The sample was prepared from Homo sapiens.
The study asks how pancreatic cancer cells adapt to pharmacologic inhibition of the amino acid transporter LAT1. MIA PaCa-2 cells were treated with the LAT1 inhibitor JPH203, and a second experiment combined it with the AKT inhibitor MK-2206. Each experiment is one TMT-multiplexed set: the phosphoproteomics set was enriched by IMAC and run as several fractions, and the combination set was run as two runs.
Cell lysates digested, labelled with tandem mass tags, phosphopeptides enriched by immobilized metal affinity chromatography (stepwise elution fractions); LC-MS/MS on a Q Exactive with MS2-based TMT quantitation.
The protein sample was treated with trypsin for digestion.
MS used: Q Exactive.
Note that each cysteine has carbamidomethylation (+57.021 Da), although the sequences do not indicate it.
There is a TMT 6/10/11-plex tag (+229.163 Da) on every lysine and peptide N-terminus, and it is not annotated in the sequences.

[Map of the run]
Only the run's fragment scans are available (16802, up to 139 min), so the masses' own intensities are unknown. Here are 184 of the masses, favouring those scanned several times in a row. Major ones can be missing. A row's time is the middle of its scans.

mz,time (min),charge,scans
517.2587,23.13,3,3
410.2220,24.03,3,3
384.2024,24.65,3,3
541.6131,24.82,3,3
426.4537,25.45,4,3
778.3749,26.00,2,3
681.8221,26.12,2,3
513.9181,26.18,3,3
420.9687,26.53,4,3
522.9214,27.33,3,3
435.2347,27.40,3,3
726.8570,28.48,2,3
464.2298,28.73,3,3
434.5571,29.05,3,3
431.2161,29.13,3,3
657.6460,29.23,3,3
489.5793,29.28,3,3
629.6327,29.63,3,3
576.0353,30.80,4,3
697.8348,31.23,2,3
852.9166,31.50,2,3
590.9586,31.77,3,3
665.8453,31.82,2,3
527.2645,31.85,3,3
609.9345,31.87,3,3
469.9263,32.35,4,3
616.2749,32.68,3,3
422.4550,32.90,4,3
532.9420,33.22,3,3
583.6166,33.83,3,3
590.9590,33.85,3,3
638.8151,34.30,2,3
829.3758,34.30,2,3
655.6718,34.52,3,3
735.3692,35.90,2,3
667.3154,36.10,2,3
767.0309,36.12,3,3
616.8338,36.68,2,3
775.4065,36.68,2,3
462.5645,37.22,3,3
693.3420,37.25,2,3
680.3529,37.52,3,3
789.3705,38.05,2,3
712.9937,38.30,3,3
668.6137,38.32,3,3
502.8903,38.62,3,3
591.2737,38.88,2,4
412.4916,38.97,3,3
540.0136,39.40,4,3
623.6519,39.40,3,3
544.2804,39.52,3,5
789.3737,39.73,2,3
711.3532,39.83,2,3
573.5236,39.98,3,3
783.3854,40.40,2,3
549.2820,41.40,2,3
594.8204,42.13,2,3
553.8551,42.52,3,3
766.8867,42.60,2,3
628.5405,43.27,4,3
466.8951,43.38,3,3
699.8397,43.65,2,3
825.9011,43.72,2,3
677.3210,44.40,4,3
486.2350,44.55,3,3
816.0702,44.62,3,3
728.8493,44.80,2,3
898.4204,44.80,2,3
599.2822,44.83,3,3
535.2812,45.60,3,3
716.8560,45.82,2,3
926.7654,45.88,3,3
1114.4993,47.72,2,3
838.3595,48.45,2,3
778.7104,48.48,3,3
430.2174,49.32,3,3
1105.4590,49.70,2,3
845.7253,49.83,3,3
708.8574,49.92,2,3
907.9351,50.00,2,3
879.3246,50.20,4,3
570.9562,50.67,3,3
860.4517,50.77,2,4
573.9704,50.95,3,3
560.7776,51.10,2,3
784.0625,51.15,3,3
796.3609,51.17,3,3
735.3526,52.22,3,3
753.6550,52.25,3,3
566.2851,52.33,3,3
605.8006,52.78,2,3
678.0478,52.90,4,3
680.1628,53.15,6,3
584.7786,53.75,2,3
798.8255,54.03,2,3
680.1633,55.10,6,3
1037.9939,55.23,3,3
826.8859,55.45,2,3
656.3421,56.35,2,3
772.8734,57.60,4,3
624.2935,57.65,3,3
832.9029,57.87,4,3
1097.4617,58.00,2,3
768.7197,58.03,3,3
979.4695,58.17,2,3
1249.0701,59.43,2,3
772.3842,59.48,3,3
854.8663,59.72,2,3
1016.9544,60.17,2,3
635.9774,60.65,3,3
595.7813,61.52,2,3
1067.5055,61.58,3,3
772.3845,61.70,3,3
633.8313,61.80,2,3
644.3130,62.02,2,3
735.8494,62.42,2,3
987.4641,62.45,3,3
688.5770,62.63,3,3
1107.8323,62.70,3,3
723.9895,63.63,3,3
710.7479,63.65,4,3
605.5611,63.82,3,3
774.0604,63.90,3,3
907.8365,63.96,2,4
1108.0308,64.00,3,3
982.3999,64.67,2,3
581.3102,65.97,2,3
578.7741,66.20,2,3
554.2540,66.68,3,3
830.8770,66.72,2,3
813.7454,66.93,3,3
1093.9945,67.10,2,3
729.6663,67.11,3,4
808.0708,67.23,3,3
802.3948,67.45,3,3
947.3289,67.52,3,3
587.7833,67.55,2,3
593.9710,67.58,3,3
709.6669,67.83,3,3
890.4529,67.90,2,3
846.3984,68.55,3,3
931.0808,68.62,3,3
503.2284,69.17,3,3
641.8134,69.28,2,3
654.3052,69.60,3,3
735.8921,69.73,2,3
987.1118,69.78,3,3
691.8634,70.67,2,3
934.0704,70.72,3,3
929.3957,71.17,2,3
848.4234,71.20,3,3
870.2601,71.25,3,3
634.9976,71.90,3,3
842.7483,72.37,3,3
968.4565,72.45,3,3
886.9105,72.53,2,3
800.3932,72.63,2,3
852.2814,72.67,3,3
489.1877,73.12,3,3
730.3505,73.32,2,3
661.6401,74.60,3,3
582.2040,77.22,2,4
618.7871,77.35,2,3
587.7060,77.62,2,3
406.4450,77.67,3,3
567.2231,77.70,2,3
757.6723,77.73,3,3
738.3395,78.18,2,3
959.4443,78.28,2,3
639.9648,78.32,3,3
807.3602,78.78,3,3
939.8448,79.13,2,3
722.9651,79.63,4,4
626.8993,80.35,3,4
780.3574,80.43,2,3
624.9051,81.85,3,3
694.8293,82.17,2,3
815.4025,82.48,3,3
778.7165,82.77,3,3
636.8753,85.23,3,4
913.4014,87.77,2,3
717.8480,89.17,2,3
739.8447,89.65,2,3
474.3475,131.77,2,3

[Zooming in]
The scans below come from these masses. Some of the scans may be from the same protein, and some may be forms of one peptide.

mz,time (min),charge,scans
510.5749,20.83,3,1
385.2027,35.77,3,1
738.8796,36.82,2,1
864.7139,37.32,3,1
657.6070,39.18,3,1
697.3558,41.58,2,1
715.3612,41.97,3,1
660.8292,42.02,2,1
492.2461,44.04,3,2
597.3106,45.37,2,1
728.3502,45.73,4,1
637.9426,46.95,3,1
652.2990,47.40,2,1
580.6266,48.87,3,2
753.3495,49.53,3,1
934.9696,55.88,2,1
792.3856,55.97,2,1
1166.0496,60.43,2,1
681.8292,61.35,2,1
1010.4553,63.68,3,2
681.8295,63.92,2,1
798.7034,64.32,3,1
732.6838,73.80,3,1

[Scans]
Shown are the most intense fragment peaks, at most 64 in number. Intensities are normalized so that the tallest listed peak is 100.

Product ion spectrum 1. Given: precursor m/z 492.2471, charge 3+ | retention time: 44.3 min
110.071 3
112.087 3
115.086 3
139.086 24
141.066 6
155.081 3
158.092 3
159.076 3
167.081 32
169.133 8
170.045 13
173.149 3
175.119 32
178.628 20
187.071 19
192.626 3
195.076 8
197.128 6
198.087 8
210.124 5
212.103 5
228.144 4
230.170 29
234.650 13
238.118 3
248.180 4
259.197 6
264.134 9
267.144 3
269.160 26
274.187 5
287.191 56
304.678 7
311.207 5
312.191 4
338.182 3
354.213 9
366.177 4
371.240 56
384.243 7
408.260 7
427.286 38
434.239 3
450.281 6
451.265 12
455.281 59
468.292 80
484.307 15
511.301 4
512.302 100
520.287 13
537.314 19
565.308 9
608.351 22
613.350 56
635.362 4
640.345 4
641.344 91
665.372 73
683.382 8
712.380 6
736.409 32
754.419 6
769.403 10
Annotation: 175.119 y1 | 274.187 y2 | 371.240 y3 | 468.292 y4 | 234.650 y4^2 | 287.191 b1 | 384.243 b2 | 455.281 b3 | 512.302 b4 | 641.344 b5 | 712.380 b6 | 769.403 b7 | 158.092 y1-17 | 354.213 y3-17 | 450.281 y4-18 | 451.265 y4-17 | 537.314 y5-98 | 269.160 y5-98^2 | 608.351 y6-98 | 304.678 y6-98^2 | 665.372 y7-98 | 736.409 y8-98 | 259.197 a1 | 427.286 a3 | 484.307 a4 | 613.350 a5 | 159.076 int. GE-28 | 169.133 int. PV-28 | 187.071 int. GE | 197.128 int. PV | 112.087 Imm-R-17 | 230.170 cleaved tag
Call: GPAGEAGAS[+79.9663]PPVR
Est. probability: 99%
Protein: Beta-2-syntrophin (SNTB2, Q13425)

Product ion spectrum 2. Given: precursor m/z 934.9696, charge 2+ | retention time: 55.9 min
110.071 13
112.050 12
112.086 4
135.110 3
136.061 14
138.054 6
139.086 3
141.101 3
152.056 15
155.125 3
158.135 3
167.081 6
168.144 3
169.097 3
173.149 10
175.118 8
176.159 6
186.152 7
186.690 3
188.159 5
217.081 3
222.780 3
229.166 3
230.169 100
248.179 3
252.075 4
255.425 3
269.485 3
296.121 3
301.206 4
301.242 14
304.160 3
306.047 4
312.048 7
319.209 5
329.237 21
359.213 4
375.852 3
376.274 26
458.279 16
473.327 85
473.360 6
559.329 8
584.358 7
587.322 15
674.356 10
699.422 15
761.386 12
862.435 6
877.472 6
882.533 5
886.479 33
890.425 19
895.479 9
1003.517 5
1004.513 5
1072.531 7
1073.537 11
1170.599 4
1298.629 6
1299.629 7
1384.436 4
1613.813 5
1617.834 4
Annotation: 376.274 y1 | 473.327 y2 | 699.422 y4 | 329.237 b1 | 458.279 b2 | 587.322 b3 | 674.356 b4 | 761.386 b5 | 890.425 b6 | 1003.517 b7 | 584.358 y3-18 | 1072.531 b8-98 | 1298.629 b10-98 | 301.242 a1 | 559.329 a3 | 862.435 a6 | 217.081 int. ES | 230.169 cleaved tag | 1004.513 b7+i | 1299.629 b10-98+i
Call: VEESSEIS[+79.9663]PEPK
Est. probability: 99%
Protein: Ubiquitin carboxyl-terminal hydrolase 1 (USP1, O94782)

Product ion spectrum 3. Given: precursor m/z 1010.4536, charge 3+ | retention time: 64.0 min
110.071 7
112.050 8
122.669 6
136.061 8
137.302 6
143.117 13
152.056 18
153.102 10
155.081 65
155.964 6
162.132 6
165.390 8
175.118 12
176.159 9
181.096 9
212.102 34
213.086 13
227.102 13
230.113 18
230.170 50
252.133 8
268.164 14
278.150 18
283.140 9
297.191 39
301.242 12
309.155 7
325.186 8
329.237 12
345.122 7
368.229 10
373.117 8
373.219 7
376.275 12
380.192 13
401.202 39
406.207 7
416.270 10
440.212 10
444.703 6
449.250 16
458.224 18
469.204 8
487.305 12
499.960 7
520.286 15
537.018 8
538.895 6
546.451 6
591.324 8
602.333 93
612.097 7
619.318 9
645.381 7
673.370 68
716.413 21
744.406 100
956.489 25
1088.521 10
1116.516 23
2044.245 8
Annotation: 401.202 y4 | 458.224 y5 | 329.237 b1 | 416.270 b2 | 487.305 b3 | 602.333 b4 | 673.370 b5 | 744.406 b6 | 956.489 b8 | 1116.516 b9 | 440.212 y5-18 | 301.242 a1 | 716.413 a6 | 1088.521 a9 | 155.081 int. PG | 212.102 int. GPG | 213.086 int. PD | 227.102 int. PE | 252.133 int. PPG | 268.164 int. PGI | 283.140 int. GPGA | 309.155 int. PGPG | 325.186 int. GPGI | 373.117 int. PDC | 380.192 int. PGPGA | 406.207 int. PPGPG | 230.170 cleaved tag
Call: VSADAAPDCPETSNQT[+79.9663]PPGPGAAAGPGID
Est. probability: 70%
Also possible: VSADAAPDCPETS[+79.9663]NQTPPGPGAAAGPGID (prob. 10%); VSADAAPDCPET[+79.9663]SNQTPPGPGAAAGPGID (prob. 10%)
Same sequence; the site is what is uncertain.
Protein: tRNA (guanine(26)-N(2))-dimethyltransferase (TRMT1, Q9NXH9)

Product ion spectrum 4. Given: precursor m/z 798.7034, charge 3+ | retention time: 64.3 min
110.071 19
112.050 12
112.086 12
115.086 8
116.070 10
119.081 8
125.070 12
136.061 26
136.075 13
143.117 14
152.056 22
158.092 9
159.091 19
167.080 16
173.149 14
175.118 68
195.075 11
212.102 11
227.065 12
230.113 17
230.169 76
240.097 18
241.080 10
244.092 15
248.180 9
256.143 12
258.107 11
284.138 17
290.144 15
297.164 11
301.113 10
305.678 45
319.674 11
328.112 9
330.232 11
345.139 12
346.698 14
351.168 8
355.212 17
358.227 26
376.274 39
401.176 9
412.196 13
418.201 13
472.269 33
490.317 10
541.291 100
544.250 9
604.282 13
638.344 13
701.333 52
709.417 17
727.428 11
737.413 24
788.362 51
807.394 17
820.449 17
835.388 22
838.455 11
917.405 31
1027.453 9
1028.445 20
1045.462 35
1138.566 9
Annotation: 175.118 y1 | 290.144 y2 | 418.201 y3 | 604.282 y4 | 701.333 y5 | 351.168 y5^2 | 788.362 y6 | 917.405 y7 | 1045.462 y8 | 358.227 b1 | 472.269 b2 | 835.388 b5 | 158.092 y1-17 | 401.176 y3-17 | 1027.453 y8-18 | 1028.445 y8-17 | 541.291 b3-98 | 638.344 b4-98 | 737.413 b5-98 | 838.455 b6-98 | 1138.566 b9-98 | 330.232 a1 | 807.394 a5 | 212.102 int. TQ-18 | 230.113 int. TQ | 240.097 int. QE-18 | 244.092 int. QD | 256.143 int. PW-28 | 258.107 int. QE | 284.138 int. PW | 301.113 int. QDG | 345.139 int. TQD | 412.196 int. PWQ | 112.086 Imm-R-17 | 159.091 Imm-W | 230.169 cleaved tag
Call: QNS[+79.9663]PVTQDGIQESPWQDR
Est. probability: 99%
Protein: Breast cancer anti-estrogen resistance protein 3 (BCAR3, O75815)

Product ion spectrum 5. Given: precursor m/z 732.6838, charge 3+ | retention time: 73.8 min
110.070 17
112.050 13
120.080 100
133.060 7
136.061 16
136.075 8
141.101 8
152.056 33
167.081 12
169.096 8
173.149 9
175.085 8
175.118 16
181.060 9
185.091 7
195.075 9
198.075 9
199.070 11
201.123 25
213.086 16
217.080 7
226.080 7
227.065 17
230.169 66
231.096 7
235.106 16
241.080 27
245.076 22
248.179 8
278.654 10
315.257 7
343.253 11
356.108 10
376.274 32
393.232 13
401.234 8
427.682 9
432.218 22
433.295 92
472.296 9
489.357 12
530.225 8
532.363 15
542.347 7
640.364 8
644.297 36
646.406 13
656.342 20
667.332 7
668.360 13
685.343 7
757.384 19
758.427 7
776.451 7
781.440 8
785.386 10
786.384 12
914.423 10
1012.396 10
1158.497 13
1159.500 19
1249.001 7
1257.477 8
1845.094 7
Annotation: 175.118 y1 | 432.218 y4 | 644.297 y6 | 757.384 y7 | 401.234 b3 | 685.343 b6-98 | 230.169 cleaved tag
Call: GGGS[+79.9663]SQAETELLIPDEAGR
Est. probability: 45%
Also possible: GGGSS[+79.9663]QAETELLIPDEAGR (prob. 35%); something unlisted (prob. 20%)
Same sequence; the site is what is uncertain.
Protein: Ubiquitin carboxyl-terminal hydrolase 20 (USP20, Q9Y2K6), if the peptide is right

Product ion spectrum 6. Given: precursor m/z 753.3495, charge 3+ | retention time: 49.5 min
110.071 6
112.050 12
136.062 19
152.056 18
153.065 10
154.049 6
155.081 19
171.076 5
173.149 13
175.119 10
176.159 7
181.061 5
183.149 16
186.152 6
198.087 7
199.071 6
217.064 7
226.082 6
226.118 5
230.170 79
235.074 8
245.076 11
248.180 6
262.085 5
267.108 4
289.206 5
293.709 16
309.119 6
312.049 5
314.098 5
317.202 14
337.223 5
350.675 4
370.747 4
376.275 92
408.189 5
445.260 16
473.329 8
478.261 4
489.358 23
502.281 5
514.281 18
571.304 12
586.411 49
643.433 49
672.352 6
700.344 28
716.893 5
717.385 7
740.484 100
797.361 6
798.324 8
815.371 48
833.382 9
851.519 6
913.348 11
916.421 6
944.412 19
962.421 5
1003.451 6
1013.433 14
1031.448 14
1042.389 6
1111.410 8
Annotation: 376.275 y1 | 489.358 y2 | 586.411 y3 | 293.709 y3^2 | 643.433 y4 | 740.484 y5 | 370.747 y5^2 | 317.202 b1 | 445.260 b2 | 798.324 b5 | 913.348 b6 | 1042.389 b7 | 851.519 y6-17 | 962.421 y15-18^2 | 514.281 b3-98 | 571.304 b4-98 | 700.344 b5-98 | 815.371 b6-98 | 944.412 b7-98 | 1031.448 b8-98 | 1111.410 b8-18 | 289.206 a1 | 155.081 int. PG | 217.064 int. SM[+15.9949]-18 | 226.118 int. QP | 235.074 int. SM[+15.9949] | 245.076 int. ED | 262.085 int. M[+15.9949]N | 230.170 cleaved tag
Call: SQS[+79.9663]GEDESM[+15.9949]NQPGPIK
Est. probability: 99%
Protein: Peroxisomal ATPase PEX1 (PEX1, O43933)

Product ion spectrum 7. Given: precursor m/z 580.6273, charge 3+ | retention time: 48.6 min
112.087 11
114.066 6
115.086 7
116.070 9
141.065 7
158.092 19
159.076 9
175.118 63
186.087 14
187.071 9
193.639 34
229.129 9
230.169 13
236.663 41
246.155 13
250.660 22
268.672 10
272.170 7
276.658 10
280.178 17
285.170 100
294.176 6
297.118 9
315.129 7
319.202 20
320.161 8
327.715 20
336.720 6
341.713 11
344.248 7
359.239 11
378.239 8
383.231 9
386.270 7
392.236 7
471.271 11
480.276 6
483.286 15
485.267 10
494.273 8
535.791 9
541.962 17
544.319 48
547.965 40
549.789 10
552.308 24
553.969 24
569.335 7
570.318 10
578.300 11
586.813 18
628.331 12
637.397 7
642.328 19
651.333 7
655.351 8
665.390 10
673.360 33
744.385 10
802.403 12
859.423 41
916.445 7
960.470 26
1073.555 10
Annotation: 175.118 y1 | 246.155 y2 | 359.239 y3 | 544.319 y5 | 673.360 y6 | 802.403 y7 | 859.423 y8 | 960.470 y9 | 1073.555 y10 | 386.270 b1 | 193.639 b1^2 | 250.660 b2^2 | 158.092 y1-17 | 229.129 y2-17 | 655.351 y6-18 | 483.286 b2-17 | 569.335 b3-98 | 285.170 b3-98^2 | 341.713 b4-98^2 | 392.236 b5-98^2 | 485.267 b7-98^2 | 549.789 b8-98^2 | 578.300 b9-98^2 | 642.328 b10-98^2 | 547.965 prec-98^3 | 141.065 int. TG-18 | 159.076 int. TG | 186.087 int. GQ | 187.071 int. GE | 297.118 int. EGQ-18 | 315.129 int. EGQ | 112.087 Imm-R-17 | 230.169 cleaved tag
Call: RNS[+79.9663]LTGEEGQLAR
Est. probability: 99%
Protein: Sphingosine-1-phosphate phosphatase 1 (SGPP1, Q9BX95)

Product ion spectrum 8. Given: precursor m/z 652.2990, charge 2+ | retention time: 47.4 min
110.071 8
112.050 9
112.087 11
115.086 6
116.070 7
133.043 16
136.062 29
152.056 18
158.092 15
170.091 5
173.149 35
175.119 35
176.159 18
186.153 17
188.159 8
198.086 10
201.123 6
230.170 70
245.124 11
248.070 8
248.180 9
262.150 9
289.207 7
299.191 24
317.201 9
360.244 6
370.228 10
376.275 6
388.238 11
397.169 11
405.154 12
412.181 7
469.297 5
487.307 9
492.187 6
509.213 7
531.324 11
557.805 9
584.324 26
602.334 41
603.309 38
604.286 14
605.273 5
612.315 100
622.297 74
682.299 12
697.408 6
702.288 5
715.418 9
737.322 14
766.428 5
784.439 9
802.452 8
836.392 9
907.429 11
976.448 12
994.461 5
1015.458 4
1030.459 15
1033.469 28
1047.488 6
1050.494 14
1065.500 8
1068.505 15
Annotation: 175.119 y1 | 262.150 y2 | 509.213 y4 | 622.297 y5 | 737.322 y6 | 836.392 y7 | 907.429 y8 | 397.169 b1 | 682.299 b4 | 158.092 y1-17 | 245.124 y2-17 | 405.154 y3-17 | 492.187 y4-17 | 604.286 y5-18 | 605.273 y5-17 | 370.228 b2-98 | 469.297 b3-98 | 584.324 b4-98 | 697.408 b5-98 | 784.439 b6-98 | 603.309 prec-98^2 | 112.087 Imm-R-17 | 133.043 Imm-C(cam) | 230.170 cleaved tag
Call: S[+79.9663]AVDLSCSR
Est. probability: 99%
Protein: Plakophilin-3 (PKP3, Q9Y446)

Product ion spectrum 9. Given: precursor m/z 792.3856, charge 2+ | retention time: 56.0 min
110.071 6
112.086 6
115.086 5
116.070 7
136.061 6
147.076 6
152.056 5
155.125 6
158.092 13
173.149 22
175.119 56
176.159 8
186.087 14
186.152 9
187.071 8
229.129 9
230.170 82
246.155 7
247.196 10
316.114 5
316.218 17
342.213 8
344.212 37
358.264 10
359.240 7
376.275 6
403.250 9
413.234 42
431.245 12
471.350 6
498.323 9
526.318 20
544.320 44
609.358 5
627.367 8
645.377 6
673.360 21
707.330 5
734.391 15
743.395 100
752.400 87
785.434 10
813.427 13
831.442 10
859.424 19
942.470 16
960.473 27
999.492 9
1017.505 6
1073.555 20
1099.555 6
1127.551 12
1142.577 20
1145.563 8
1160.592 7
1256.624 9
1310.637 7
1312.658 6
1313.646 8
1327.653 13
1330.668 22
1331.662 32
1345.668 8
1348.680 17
Against scan 7, this peptide measures about 156.10 Da lighter. Recurring here: that scan's y1, y2, y3, y5, y6, y8, y9 and y10.
Annotation: 175.119 y1 | 246.155 y2 | 359.240 y3 | 544.320 y5 | 673.360 y6 | 859.424 y8 | 960.473 y9 | 1073.555 y10 | 344.212 b1 | 158.092 y1-17 | 229.129 y2-17 | 342.213 y3-17 | 1142.577 y11-98 | 413.234 b2-98 | 526.318 b3-98 | 627.367 b4-98 | 707.330 b4-18 | 813.427 b6-98 | 942.470 b7-98 | 999.492 b8-98 | 1127.551 b9-98 | 316.218 a1 | 743.395 prec-98^2 | 186.087 int. GQ | 187.071 int. GE | 316.114 int. GEE | 112.086 Imm-R-17 | 230.170 cleaved tag
Call: NS[+79.9663]LTGEEGQLAR
Est. probability: 99%
Protein: Sphingosine-1-phosphate phosphatase 1 (SGPP1, Q9BX95)

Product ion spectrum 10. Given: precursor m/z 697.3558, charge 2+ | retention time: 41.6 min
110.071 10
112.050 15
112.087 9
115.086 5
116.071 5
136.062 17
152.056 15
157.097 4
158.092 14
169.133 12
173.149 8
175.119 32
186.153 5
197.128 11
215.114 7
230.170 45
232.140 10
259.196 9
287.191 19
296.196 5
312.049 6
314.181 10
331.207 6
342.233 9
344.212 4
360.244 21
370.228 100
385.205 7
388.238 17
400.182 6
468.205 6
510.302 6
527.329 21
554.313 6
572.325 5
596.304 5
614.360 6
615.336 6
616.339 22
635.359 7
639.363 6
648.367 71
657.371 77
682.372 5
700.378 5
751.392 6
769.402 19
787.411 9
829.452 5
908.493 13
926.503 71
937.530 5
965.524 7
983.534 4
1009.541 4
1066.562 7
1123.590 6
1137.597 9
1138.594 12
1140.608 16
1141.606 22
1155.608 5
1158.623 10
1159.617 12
Annotation: 175.119 y1 | 232.140 y2 | 331.207 y3 | 527.329 y5 | 614.360 y6 | 829.452 y8 | 926.503 y9 | 287.191 b1 | 468.205 b2 | 158.092 y1-17 | 215.114 y2-17 | 314.181 y3-17 | 510.302 y5-17 | 908.493 y9-18 | 1009.541 y10-98 | 370.228 b2-98 | 554.313 b4-98 | 682.372 b5-98 | 769.402 b6-98 | 965.524 b8-98 | 259.196 a1 | 648.367 prec-98^2 | 157.097 int. VG | 169.133 int. PV-28 | 197.128 int. PV | 296.196 int. PVV | 400.182 int. PSQS | 596.304 int. PSQSPV | 112.087 Imm-R-17 | 230.170 cleaved tag
Call: GT[+79.9663]PSQSPVVGR
Est. probability: 95%
Protein: Arf-GAP domain and FG repeat-containing protein 1 (AGFG1, P52594)

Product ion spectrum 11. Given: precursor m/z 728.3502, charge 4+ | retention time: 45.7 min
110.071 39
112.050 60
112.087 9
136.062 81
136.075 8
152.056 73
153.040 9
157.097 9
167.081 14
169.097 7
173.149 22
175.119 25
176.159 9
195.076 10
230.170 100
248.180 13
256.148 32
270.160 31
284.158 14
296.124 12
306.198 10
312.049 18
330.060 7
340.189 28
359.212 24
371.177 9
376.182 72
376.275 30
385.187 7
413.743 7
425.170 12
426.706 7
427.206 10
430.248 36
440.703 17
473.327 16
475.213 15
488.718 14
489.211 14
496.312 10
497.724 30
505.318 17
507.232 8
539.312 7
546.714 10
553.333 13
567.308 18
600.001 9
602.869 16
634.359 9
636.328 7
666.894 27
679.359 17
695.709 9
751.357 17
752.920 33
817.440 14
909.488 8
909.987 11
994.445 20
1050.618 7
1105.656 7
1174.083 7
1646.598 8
Annotation: 376.275 y1 | 505.318 y2 | 634.359 y3 | 496.312 y4^2 | 1105.656 y5 | 553.333 y5^2 | 602.869 y6^2 | 666.894 y8^2 | 752.920 y10^2 | 817.440 y11^2 | 909.488 y13^2 | 359.212 b1 | 430.248 b2 | 567.308 b3 | 284.158 b3^2 | 425.170 b5^2 | 546.714 b7^2 | 636.328 b4-98 | 751.357 b5-98 | 376.182 b5-98^2 | 440.703 b6-98^2 | 994.445 b7-98 | 497.724 b7-98^2 | 539.312 a3 | 110.071 Imm-H | 230.170 cleaved tag | 909.987 y13^2+i
Call: EAHS[+79.9663]DENPSEGDGAVNKEEK isolated at M+1
Est. probability: 99%
Protein: Rho guanine nucleotide exchange factor 12 (ARHGEF12, Q9NZN5)

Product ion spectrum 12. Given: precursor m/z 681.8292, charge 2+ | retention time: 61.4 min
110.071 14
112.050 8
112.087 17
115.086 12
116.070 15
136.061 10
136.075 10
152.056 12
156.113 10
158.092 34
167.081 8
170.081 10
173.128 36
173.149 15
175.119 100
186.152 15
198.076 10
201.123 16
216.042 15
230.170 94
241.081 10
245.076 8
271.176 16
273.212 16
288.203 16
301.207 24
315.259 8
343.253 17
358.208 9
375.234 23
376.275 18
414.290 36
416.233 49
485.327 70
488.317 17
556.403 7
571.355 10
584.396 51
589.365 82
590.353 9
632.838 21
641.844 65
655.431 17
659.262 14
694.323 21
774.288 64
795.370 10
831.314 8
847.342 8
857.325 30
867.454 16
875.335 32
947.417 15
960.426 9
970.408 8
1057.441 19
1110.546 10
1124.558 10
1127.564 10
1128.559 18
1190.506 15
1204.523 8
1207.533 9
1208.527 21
Annotation: 175.119 y1 | 288.203 y2 | 375.234 y3 | 488.317 y4 | 589.365 y5 | 947.417 y7 | 301.207 b1 | 416.233 b2 | 659.262 b3 | 774.288 b4 | 875.335 b5 | 158.092 y1-17 | 271.176 y2-17 | 358.208 y3-17 | 571.355 y5-18 | 857.325 b5-18 | 970.408 b6-18 | 1057.441 b7-18 | 273.212 a1 | 847.342 a5 | 632.838 prec-98^2 | 173.128 int. LS-28 | 201.123 int. LS | 112.087 Imm-R-17 | 136.075 Imm-Y | 216.042 Imm-Y(ph) | 230.170 cleaved tag
Call: ADY[+79.9663]DTLSLR
Est. probability: 99%
Protein: Plakophilin-3 (PKP3, Q9Y446)

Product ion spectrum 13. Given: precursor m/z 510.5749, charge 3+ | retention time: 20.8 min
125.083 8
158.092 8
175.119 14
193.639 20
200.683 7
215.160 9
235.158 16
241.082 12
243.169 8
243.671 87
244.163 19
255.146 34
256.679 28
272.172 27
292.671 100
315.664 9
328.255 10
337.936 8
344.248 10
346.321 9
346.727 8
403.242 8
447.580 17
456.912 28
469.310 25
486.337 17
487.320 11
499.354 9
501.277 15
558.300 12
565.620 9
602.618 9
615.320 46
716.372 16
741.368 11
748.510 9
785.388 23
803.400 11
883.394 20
Annotation: 175.119 y1 | 272.172 y2 | 501.277 y4 | 558.300 y5 | 615.320 y6 | 716.372 y7 | 193.639 b1^2 | 158.092 y1-17 | 255.146 y2-17 | 785.388 y8-98 | 469.310 b2-64 | 315.664 b3-17^2
Call: RM[+15.9949]NS[+79.9663]TGGQTPR
Est. probability: 70%
Also possible: RM[+15.9949]NST[+79.9663]GGQTPR (prob. 25%)
Same sequence; the site is what is uncertain.
Protein: Protein IWS1 homolog (IWS1, Q96ST2)

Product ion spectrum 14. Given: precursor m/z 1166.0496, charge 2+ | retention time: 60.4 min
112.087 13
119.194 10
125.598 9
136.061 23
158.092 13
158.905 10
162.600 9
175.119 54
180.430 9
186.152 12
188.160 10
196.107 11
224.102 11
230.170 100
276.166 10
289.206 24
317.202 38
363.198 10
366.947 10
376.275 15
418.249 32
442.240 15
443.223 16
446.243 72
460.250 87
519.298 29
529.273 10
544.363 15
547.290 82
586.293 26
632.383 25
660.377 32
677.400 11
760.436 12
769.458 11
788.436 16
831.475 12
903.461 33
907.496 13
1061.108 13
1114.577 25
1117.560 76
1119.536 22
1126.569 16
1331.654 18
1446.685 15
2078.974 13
Annotation: 175.119 y1 | 276.166 y2 | 363.198 y3 | 460.250 y4 | 317.202 b1 | 446.243 b2 | 547.290 b3 | 660.377 b4 | 788.436 b5 | 903.461 b6 | 1119.536 b8 | 158.092 y1-17 | 442.240 y4-18 | 443.223 y4-17 | 586.293 y6-98 | 1114.577 y11-98 | 289.206 a1 | 418.249 a2 | 519.298 a3 | 632.383 a4 | 760.436 a5 | 112.087 Imm-R-17 | 230.170 cleaved tag
Call: SETIQDTDTQSLVGS[+79.9663]PSTR
Est. probability: 99%
Protein: Rho guanine nucleotide exchange factor 12 (ARHGEF12, Q9NZN5)

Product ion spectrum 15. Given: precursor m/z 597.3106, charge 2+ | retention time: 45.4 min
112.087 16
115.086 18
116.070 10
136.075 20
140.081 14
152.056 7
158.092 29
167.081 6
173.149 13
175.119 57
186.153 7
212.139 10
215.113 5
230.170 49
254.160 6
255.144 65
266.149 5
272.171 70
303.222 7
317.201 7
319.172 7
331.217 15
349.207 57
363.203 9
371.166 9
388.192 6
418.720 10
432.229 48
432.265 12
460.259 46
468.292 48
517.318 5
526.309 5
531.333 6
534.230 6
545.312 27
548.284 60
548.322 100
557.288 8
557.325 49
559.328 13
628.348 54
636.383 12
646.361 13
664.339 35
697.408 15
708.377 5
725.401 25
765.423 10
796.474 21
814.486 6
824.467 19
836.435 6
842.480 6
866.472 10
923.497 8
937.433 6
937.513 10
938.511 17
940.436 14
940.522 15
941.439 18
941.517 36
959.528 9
Annotation: 175.119 y1 | 272.171 y2 | 468.292 y4 | 331.217 b1 | 460.259 b2 | 559.328 b3 | 158.092 y1-17 | 254.160 y2-18 | 255.144 y2-17 | 636.383 y6-98 | 765.423 y7-98 | 628.348 b4-98 | 725.401 b5-98 | 824.467 b6-98 | 303.222 a1 | 432.265 a2 | 531.333 a3 | 548.322 prec-98^2 | 112.087 Imm-R-17 | 230.170 cleaved tag
Call: TEVS[+79.9663]PVPR
Est. probability: 99%
Protein: Ribosomal RNA-processing protein 8 (RRP8, O43159)

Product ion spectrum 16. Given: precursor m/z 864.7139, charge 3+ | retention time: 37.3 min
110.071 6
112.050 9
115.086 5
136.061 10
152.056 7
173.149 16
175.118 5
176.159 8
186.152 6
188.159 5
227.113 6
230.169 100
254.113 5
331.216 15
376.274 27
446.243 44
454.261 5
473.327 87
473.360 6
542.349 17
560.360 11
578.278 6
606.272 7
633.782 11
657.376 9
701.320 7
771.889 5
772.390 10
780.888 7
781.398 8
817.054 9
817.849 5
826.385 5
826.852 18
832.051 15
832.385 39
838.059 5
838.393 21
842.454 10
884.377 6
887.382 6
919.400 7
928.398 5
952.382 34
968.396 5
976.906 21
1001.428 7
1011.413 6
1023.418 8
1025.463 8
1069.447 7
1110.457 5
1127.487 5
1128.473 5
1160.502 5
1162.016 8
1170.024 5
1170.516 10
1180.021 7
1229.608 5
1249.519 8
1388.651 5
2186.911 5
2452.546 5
Annotation: 376.274 y1 | 473.327 y2 | 826.385 y5 | 331.216 b1 | 446.243 b2 | 606.272 b3 | 952.382 b7 | 1023.418 b8 | 1110.457 b9 | 633.782 b10^2 | 826.852 b14^2 | 919.400 b16^2 | 976.906 b17^2 | 542.349 y3-98 | 657.376 y4-98 | 842.454 y6-98 | 771.889 y13-98^2 | 1249.519 b10-17 | 817.849 b14-18^2 | 968.396 b17-17^2 | 1011.413 b18-98^2 | 578.278 a3 | 832.051 prec-98^3 | 230.169 cleaved tag | 832.385 prec-98^3+i
Call: TDCSSGDASRPSSDNADS[+79.9663]PK
Est. probability: 99%
Protein: Rho guanine nucleotide exchange factor 12 (ARHGEF12, Q9NZN5)

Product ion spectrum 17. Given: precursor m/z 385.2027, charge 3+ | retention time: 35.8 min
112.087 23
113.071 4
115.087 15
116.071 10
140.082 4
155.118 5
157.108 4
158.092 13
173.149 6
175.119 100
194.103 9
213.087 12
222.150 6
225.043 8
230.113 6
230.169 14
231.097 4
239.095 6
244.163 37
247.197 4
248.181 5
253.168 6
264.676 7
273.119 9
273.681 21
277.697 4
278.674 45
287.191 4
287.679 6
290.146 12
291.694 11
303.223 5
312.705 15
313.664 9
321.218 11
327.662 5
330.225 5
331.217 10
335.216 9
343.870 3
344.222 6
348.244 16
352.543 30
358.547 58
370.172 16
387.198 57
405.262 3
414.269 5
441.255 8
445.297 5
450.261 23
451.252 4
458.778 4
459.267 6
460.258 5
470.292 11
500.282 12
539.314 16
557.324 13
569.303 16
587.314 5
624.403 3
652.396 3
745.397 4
Annotation: 175.119 y1 | 290.146 y2 | 387.198 y3 | 194.103 y3^2 | 500.282 y4 | 331.217 b1 | 244.163 b2^2 | 327.662 b3^2 | 157.108 y1-18 | 158.092 y1-17 | 273.119 y2-17 | 370.172 y3-17 | 569.303 y5-98 | 470.292 b2-17 | 278.674 b3-98^2 | 335.216 b4-98^2 | 441.255 b6-98^2 | 303.223 a1 | 352.543 prec-98^3 | 213.087 int. PD | 112.087 Imm-R-17 | 230.169 cleaved tag
Call: TRS[+79.9663]LPDR
Est. probability: 99%
Protein: Dematin (DMTN, Q08495)

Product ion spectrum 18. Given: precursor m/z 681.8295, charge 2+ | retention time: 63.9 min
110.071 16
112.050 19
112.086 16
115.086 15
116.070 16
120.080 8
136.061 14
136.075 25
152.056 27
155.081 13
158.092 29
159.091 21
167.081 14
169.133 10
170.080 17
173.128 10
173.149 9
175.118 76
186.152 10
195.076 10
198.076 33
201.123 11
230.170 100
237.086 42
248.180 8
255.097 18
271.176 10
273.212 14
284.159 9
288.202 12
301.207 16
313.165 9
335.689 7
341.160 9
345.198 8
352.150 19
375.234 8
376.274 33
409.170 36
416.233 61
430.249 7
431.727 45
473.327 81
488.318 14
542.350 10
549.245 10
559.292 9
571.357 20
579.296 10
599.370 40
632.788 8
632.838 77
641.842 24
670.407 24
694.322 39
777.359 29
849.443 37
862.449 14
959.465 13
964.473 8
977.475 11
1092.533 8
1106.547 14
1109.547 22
Same precursor as scan 12, but 3 min later. A modification may sit on another residue here, which would move the fragments between the two sites. The peaks in common include that scan's b1, b2, y1, y2, y3 and y4.
Annotation: 175.118 y1 | 288.202 y2 | 375.234 y3 | 488.318 y4 | 301.207 b1 | 416.233 b2 | 579.296 b3 | 694.322 b4 | 158.092 y1-17 | 271.176 y2-17 | 571.357 y5-98 | 849.443 y7-98 | 964.473 y8-98 | 777.359 b5-98 | 977.475 b7-98 | 273.212 a1 | 632.838 prec-98^2 | 112.086 Imm-R-17 | 136.075 Imm-Y | 230.170 cleaved tag
Call: ADYDT[+79.9663]LSLR
Est. probability: 99%
Protein: Plakophilin-3 (PKP3, Q9Y446)

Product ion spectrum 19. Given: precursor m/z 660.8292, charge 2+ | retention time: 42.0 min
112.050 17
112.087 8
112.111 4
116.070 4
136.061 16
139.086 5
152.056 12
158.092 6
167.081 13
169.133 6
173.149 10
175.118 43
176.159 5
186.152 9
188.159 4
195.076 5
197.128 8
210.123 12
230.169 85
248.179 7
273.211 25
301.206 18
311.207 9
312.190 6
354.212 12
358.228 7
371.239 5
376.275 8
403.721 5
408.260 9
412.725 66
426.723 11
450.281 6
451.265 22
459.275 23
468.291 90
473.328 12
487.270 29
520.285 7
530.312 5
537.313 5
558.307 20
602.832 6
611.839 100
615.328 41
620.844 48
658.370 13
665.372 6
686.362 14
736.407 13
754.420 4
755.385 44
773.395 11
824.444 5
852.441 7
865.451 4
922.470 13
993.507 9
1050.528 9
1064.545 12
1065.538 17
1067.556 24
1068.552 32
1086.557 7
Relative to scan 1, this peptide measures about 154.08 Da lighter. Recurring here: scan 1's y1, y3 and y4. Moved by the same mass: scan 1's b3 to 301.206 (b1 here), b4 to 358.228 (b2 here), b5 to 487.270 (b3 here), b6 to 558.307 (b4 here), b7 to 615.328 (b5 here).
Annotation: 175.118 y1 | 371.239 y3 | 468.291 y4 | 301.206 b1 | 358.228 b2 | 487.270 b3 | 558.307 b4 | 615.328 b5 | 686.362 b6 | 158.092 y1-17 | 354.212 y3-17 | 450.281 y4-18 | 451.265 y4-17 | 537.313 y5-98 | 665.372 y7-98 | 736.407 y8-98 | 865.451 y9-98 | 922.470 y10-98 | 755.385 b7-98 | 852.441 b8-98 | 273.211 a1 | 459.275 a3 | 530.312 a4 | 658.370 a6 | 611.839 prec-98^2 | 169.133 int. PV-28 | 197.128 int. PV | 112.087 Imm-R-17 | 230.169 cleaved tag
Call: AGEAGAS[+79.9663]PPVR
Est. probability: 99%
Protein: Beta-2-syntrophin (SNTB2, Q13425)

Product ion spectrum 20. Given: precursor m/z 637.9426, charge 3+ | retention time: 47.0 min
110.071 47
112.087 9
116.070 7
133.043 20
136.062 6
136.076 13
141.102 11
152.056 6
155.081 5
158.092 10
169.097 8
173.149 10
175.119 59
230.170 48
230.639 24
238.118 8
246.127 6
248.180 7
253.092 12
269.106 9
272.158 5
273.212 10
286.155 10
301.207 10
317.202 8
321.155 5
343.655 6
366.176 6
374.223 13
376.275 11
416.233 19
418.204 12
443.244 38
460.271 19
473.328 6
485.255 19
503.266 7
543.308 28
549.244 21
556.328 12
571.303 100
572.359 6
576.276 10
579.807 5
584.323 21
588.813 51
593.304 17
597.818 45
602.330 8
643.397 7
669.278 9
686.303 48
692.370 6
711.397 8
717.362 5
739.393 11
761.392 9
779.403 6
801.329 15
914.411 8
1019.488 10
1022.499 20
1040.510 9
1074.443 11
Annotation: 175.119 y1 | 418.204 y3 | 549.244 y4 | 686.303 y5 | 343.655 y5^2 | 801.329 y6 | 914.411 y7 | 1074.443 y8 | 317.202 b1 | 374.223 b2 | 669.278 b4 | 158.092 y1-17 | 443.244 b3-98 | 571.303 b4-98 | 739.393 b6-98 | 141.102 int. PA-28 | 169.097 int. PA | 253.092 int. DH | 269.106 int. HM | 366.176 int. LDH | 110.071 Imm-H | 112.087 Imm-R-17 | 133.043 Imm-C(cam) | 230.170 cleaved tag
Call: SGS[+79.9663]QPACLDHMQDR isolated at M+1
Est. probability: 99%
Protein: Breast cancer anti-estrogen resistance protein 3 (BCAR3, O75815)

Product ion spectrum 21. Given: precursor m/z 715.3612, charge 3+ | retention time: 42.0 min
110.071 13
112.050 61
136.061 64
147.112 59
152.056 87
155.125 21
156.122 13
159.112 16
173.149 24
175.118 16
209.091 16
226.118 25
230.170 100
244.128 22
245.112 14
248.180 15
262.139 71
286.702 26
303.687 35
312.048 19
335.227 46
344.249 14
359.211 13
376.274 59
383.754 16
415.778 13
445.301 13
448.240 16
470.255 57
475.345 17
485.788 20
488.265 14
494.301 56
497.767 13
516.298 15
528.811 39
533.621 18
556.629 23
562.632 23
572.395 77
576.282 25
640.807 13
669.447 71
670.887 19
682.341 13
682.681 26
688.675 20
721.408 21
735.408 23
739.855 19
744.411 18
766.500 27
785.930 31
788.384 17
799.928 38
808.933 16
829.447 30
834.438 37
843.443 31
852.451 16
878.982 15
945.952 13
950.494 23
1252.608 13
Annotation: 376.274 y1 | 475.345 y2 | 572.395 y3 | 286.702 y3^2 | 669.447 y4 | 335.227 y4^2 | 766.500 y5 | 383.754 y5^2 | 303.687 b3-98^2 | 576.282 b8-98^2 | 640.807 b9-98^2 | 110.071 Imm-H | 230.170 cleaved tag
Call: RHT[+79.9663]SAEEEEPPPVK
Est. probability: 95%
Protein: Histone-lysine N-methyltransferase NSD3 (NSD3, Q9BZ95)

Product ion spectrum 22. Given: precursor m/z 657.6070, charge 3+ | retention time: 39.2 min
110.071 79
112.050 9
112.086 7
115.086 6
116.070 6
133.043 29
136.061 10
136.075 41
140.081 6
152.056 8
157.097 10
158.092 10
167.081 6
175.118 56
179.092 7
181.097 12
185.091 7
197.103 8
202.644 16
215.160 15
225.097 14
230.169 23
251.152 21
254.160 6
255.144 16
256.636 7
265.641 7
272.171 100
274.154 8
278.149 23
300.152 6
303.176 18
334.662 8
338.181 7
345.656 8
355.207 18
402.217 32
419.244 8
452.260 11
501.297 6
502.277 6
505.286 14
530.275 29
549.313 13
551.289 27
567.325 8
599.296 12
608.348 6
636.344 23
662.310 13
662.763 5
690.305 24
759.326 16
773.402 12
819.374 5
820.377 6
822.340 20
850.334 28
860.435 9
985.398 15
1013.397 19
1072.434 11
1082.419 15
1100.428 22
Annotation: 175.118 y1 | 272.171 y2 | 402.217 b2 | 530.275 b3 | 690.305 b4 | 850.334 b5 | 1013.397 b6 | 1100.428 b7 | 662.763 b9^2 | 158.092 y1-17 | 254.160 y2-18 | 255.144 y2-17 | 355.207 y3-98 | 452.260 y4-98 | 549.313 y5-98 | 636.344 y6-98 | 773.402 y7-98 | 860.435 y8-98 | 1082.419 b7-18 | 502.277 a3 | 662.310 a4 | 822.340 a5 | 985.398 a6 | 1072.434 a7 | 157.097 int. SP-28 | 167.081 int. SP-18 | 185.091 int. SP | 197.103 int. SH-28 | 225.097 int. SH | 110.071 Imm-H | 112.086 Imm-R-17 | 133.043 Imm-C(cam) | 136.075 Imm-Y | 230.169 cleaved tag
Call: GDQCCYSHSPPT[+79.9663]PR
Est. probability: 95%
Protein: tRNA (guanine(26)-N(2))-dimethyltransferase (TRMT1, Q9NXH9)

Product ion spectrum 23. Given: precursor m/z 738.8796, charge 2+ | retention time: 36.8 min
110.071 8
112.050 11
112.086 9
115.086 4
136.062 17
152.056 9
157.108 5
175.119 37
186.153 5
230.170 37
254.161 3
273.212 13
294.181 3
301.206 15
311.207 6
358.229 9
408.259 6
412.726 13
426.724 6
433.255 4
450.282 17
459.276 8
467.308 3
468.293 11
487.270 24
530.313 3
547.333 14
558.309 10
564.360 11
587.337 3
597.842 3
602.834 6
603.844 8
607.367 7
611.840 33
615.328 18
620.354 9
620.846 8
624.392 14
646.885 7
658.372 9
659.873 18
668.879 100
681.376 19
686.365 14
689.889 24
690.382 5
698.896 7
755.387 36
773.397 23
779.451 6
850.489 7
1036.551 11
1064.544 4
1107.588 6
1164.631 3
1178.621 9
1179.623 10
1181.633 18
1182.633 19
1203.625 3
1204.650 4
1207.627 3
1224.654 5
Relative to scan 19, this peptide measures about 156.10 Da heavier. Shared peaks include scan 19's b1, b2, b3, b4, b5, b6 and y1. Shifted by that mass: scan 19's y4 to 624.392 (y5 here).
Annotation: 175.119 y1 | 624.392 y5 | 301.206 b1 | 358.229 b2 | 487.270 b3 | 558.309 b4 | 615.328 b5 | 686.365 b6 | 157.108 y1-18 | 607.367 y5-17 | 755.387 b7-98 | 1204.650 b11-98 | 602.834 b11-98^2 | 273.212 a1 | 459.276 a3 | 530.313 a4 | 587.337 a5 | 658.372 a6 | 689.889 prec-98^2 | 294.181 int. PPV | 450.282 int. PPVR | 112.086 Imm-R-17 | 230.170 cleaved tag
Call: AGEAGAS[+79.9663]PPVRR
Est. probability: 99%
Protein: Beta-2-syntrophin (SNTB2, Q13425)

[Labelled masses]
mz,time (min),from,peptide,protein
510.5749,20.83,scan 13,RM[+15.9949]NS[+79.9663]TGGQTPR (site uncertain),IWS1
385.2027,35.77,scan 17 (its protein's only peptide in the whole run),TRS[+79.9663]LPDR,DMTN (rests on one peptide)
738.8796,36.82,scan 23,AGEAGAS[+79.9663]PPVRR,SNTB2
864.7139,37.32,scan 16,TDCSSGDASRPSSDNADS[+79.9663]PK,ARHGEF12
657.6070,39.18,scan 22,GDQCCYSHSPPT[+79.9663]PR,TRMT1
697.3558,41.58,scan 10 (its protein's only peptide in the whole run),GT[+79.9663]PSQSPVVGR,AGFG1 (rests on one peptide)
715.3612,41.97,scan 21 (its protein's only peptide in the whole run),RHT[+79.9663]SAEEEEPPPVK,NSD3 (rests on one peptide)
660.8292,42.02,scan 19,AGEAGAS[+79.9663]PPVR,SNTB2
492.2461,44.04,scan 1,GPAGEAGAS[+79.9663]PPVR,SNTB2
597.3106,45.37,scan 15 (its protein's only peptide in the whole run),TEVS[+79.9663]PVPR,RRP8 (rests on one peptide)
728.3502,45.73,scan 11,EAHS[+79.9663]DENPSEGDGAVNKEEK isolated at M+1,ARHGEF12
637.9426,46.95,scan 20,SGS[+79.9663]QPACLDHMQDR isolated at M+1,BCAR3
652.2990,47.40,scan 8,S[+79.9663]AVDLSCSR,PKP3
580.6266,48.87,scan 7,RNS[+79.9663]LTGEEGQLAR,SGPP1
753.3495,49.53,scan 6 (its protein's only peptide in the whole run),SQS[+79.9663]GEDESM[+15.9949]NQPGPIK,PEX1 (rests on one peptide)
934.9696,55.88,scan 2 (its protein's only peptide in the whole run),VEESSEIS[+79.9663]PEPK,USP1 (rests on one peptide)
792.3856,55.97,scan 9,NS[+79.9663]LTGEEGQLAR,SGPP1
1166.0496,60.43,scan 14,SETIQDTDTQSLVGS[+79.9663]PSTR,ARHGEF12
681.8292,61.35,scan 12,ADY[+79.9663]DTLSLR,PKP3
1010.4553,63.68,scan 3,VSADAAPDCPETSNQT[+79.9663]PPGPGAAAGPGID (site uncertain),TRMT1
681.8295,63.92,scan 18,ADYDT[+79.9663]LSLR,PKP3
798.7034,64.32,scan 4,QNS[+79.9663]PVTQDGIQESPWQDR,BCAR3
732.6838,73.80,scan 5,GGGS[+79.9663]SQAETELLIPDEAGR (only a guess),"USP20, if the peptide is right"

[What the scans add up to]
- Scans 1, 19 and 23: 3 peptides of Beta-2-syntrophin (SNTB2, Q13425). These scans cover residues 102-115 of its 540 residues.
- Scans 3 and 22: 2 peptides of tRNA (guanine(26)-N(2))-dimethyltransferase (TRMT1, Q9NXH9). These scans cover residues 617-659 of its 659 residues.
- Scans 4 and 20: 2 peptides of Breast cancer anti-estrogen resistance protein 3 (BCAR3, O75815). These scans cover residues 81-98 and 315-328 of its 825 residues.
- Scans 7 and 9: 2 peptides of Sphingosine-1-phosphate phosphatase 1 (SGPP1, Q9BX95). These scans cover residues 110-122 of its 441 residues.
- Scans 8, 12 and 18: 2 peptides of Plakophilin-3 (PKP3, Q9Y446). These scans cover residues 123-131 and 174-182 of its 797 residues.
- Scans 11, 14 and 16: 3 peptides of Rho guanine nucleotide exchange factor 12 (ARHGEF12, Q9NZN5). These scans cover residues 292-311, 327-345 and 1386-1405 of its 1544 residues.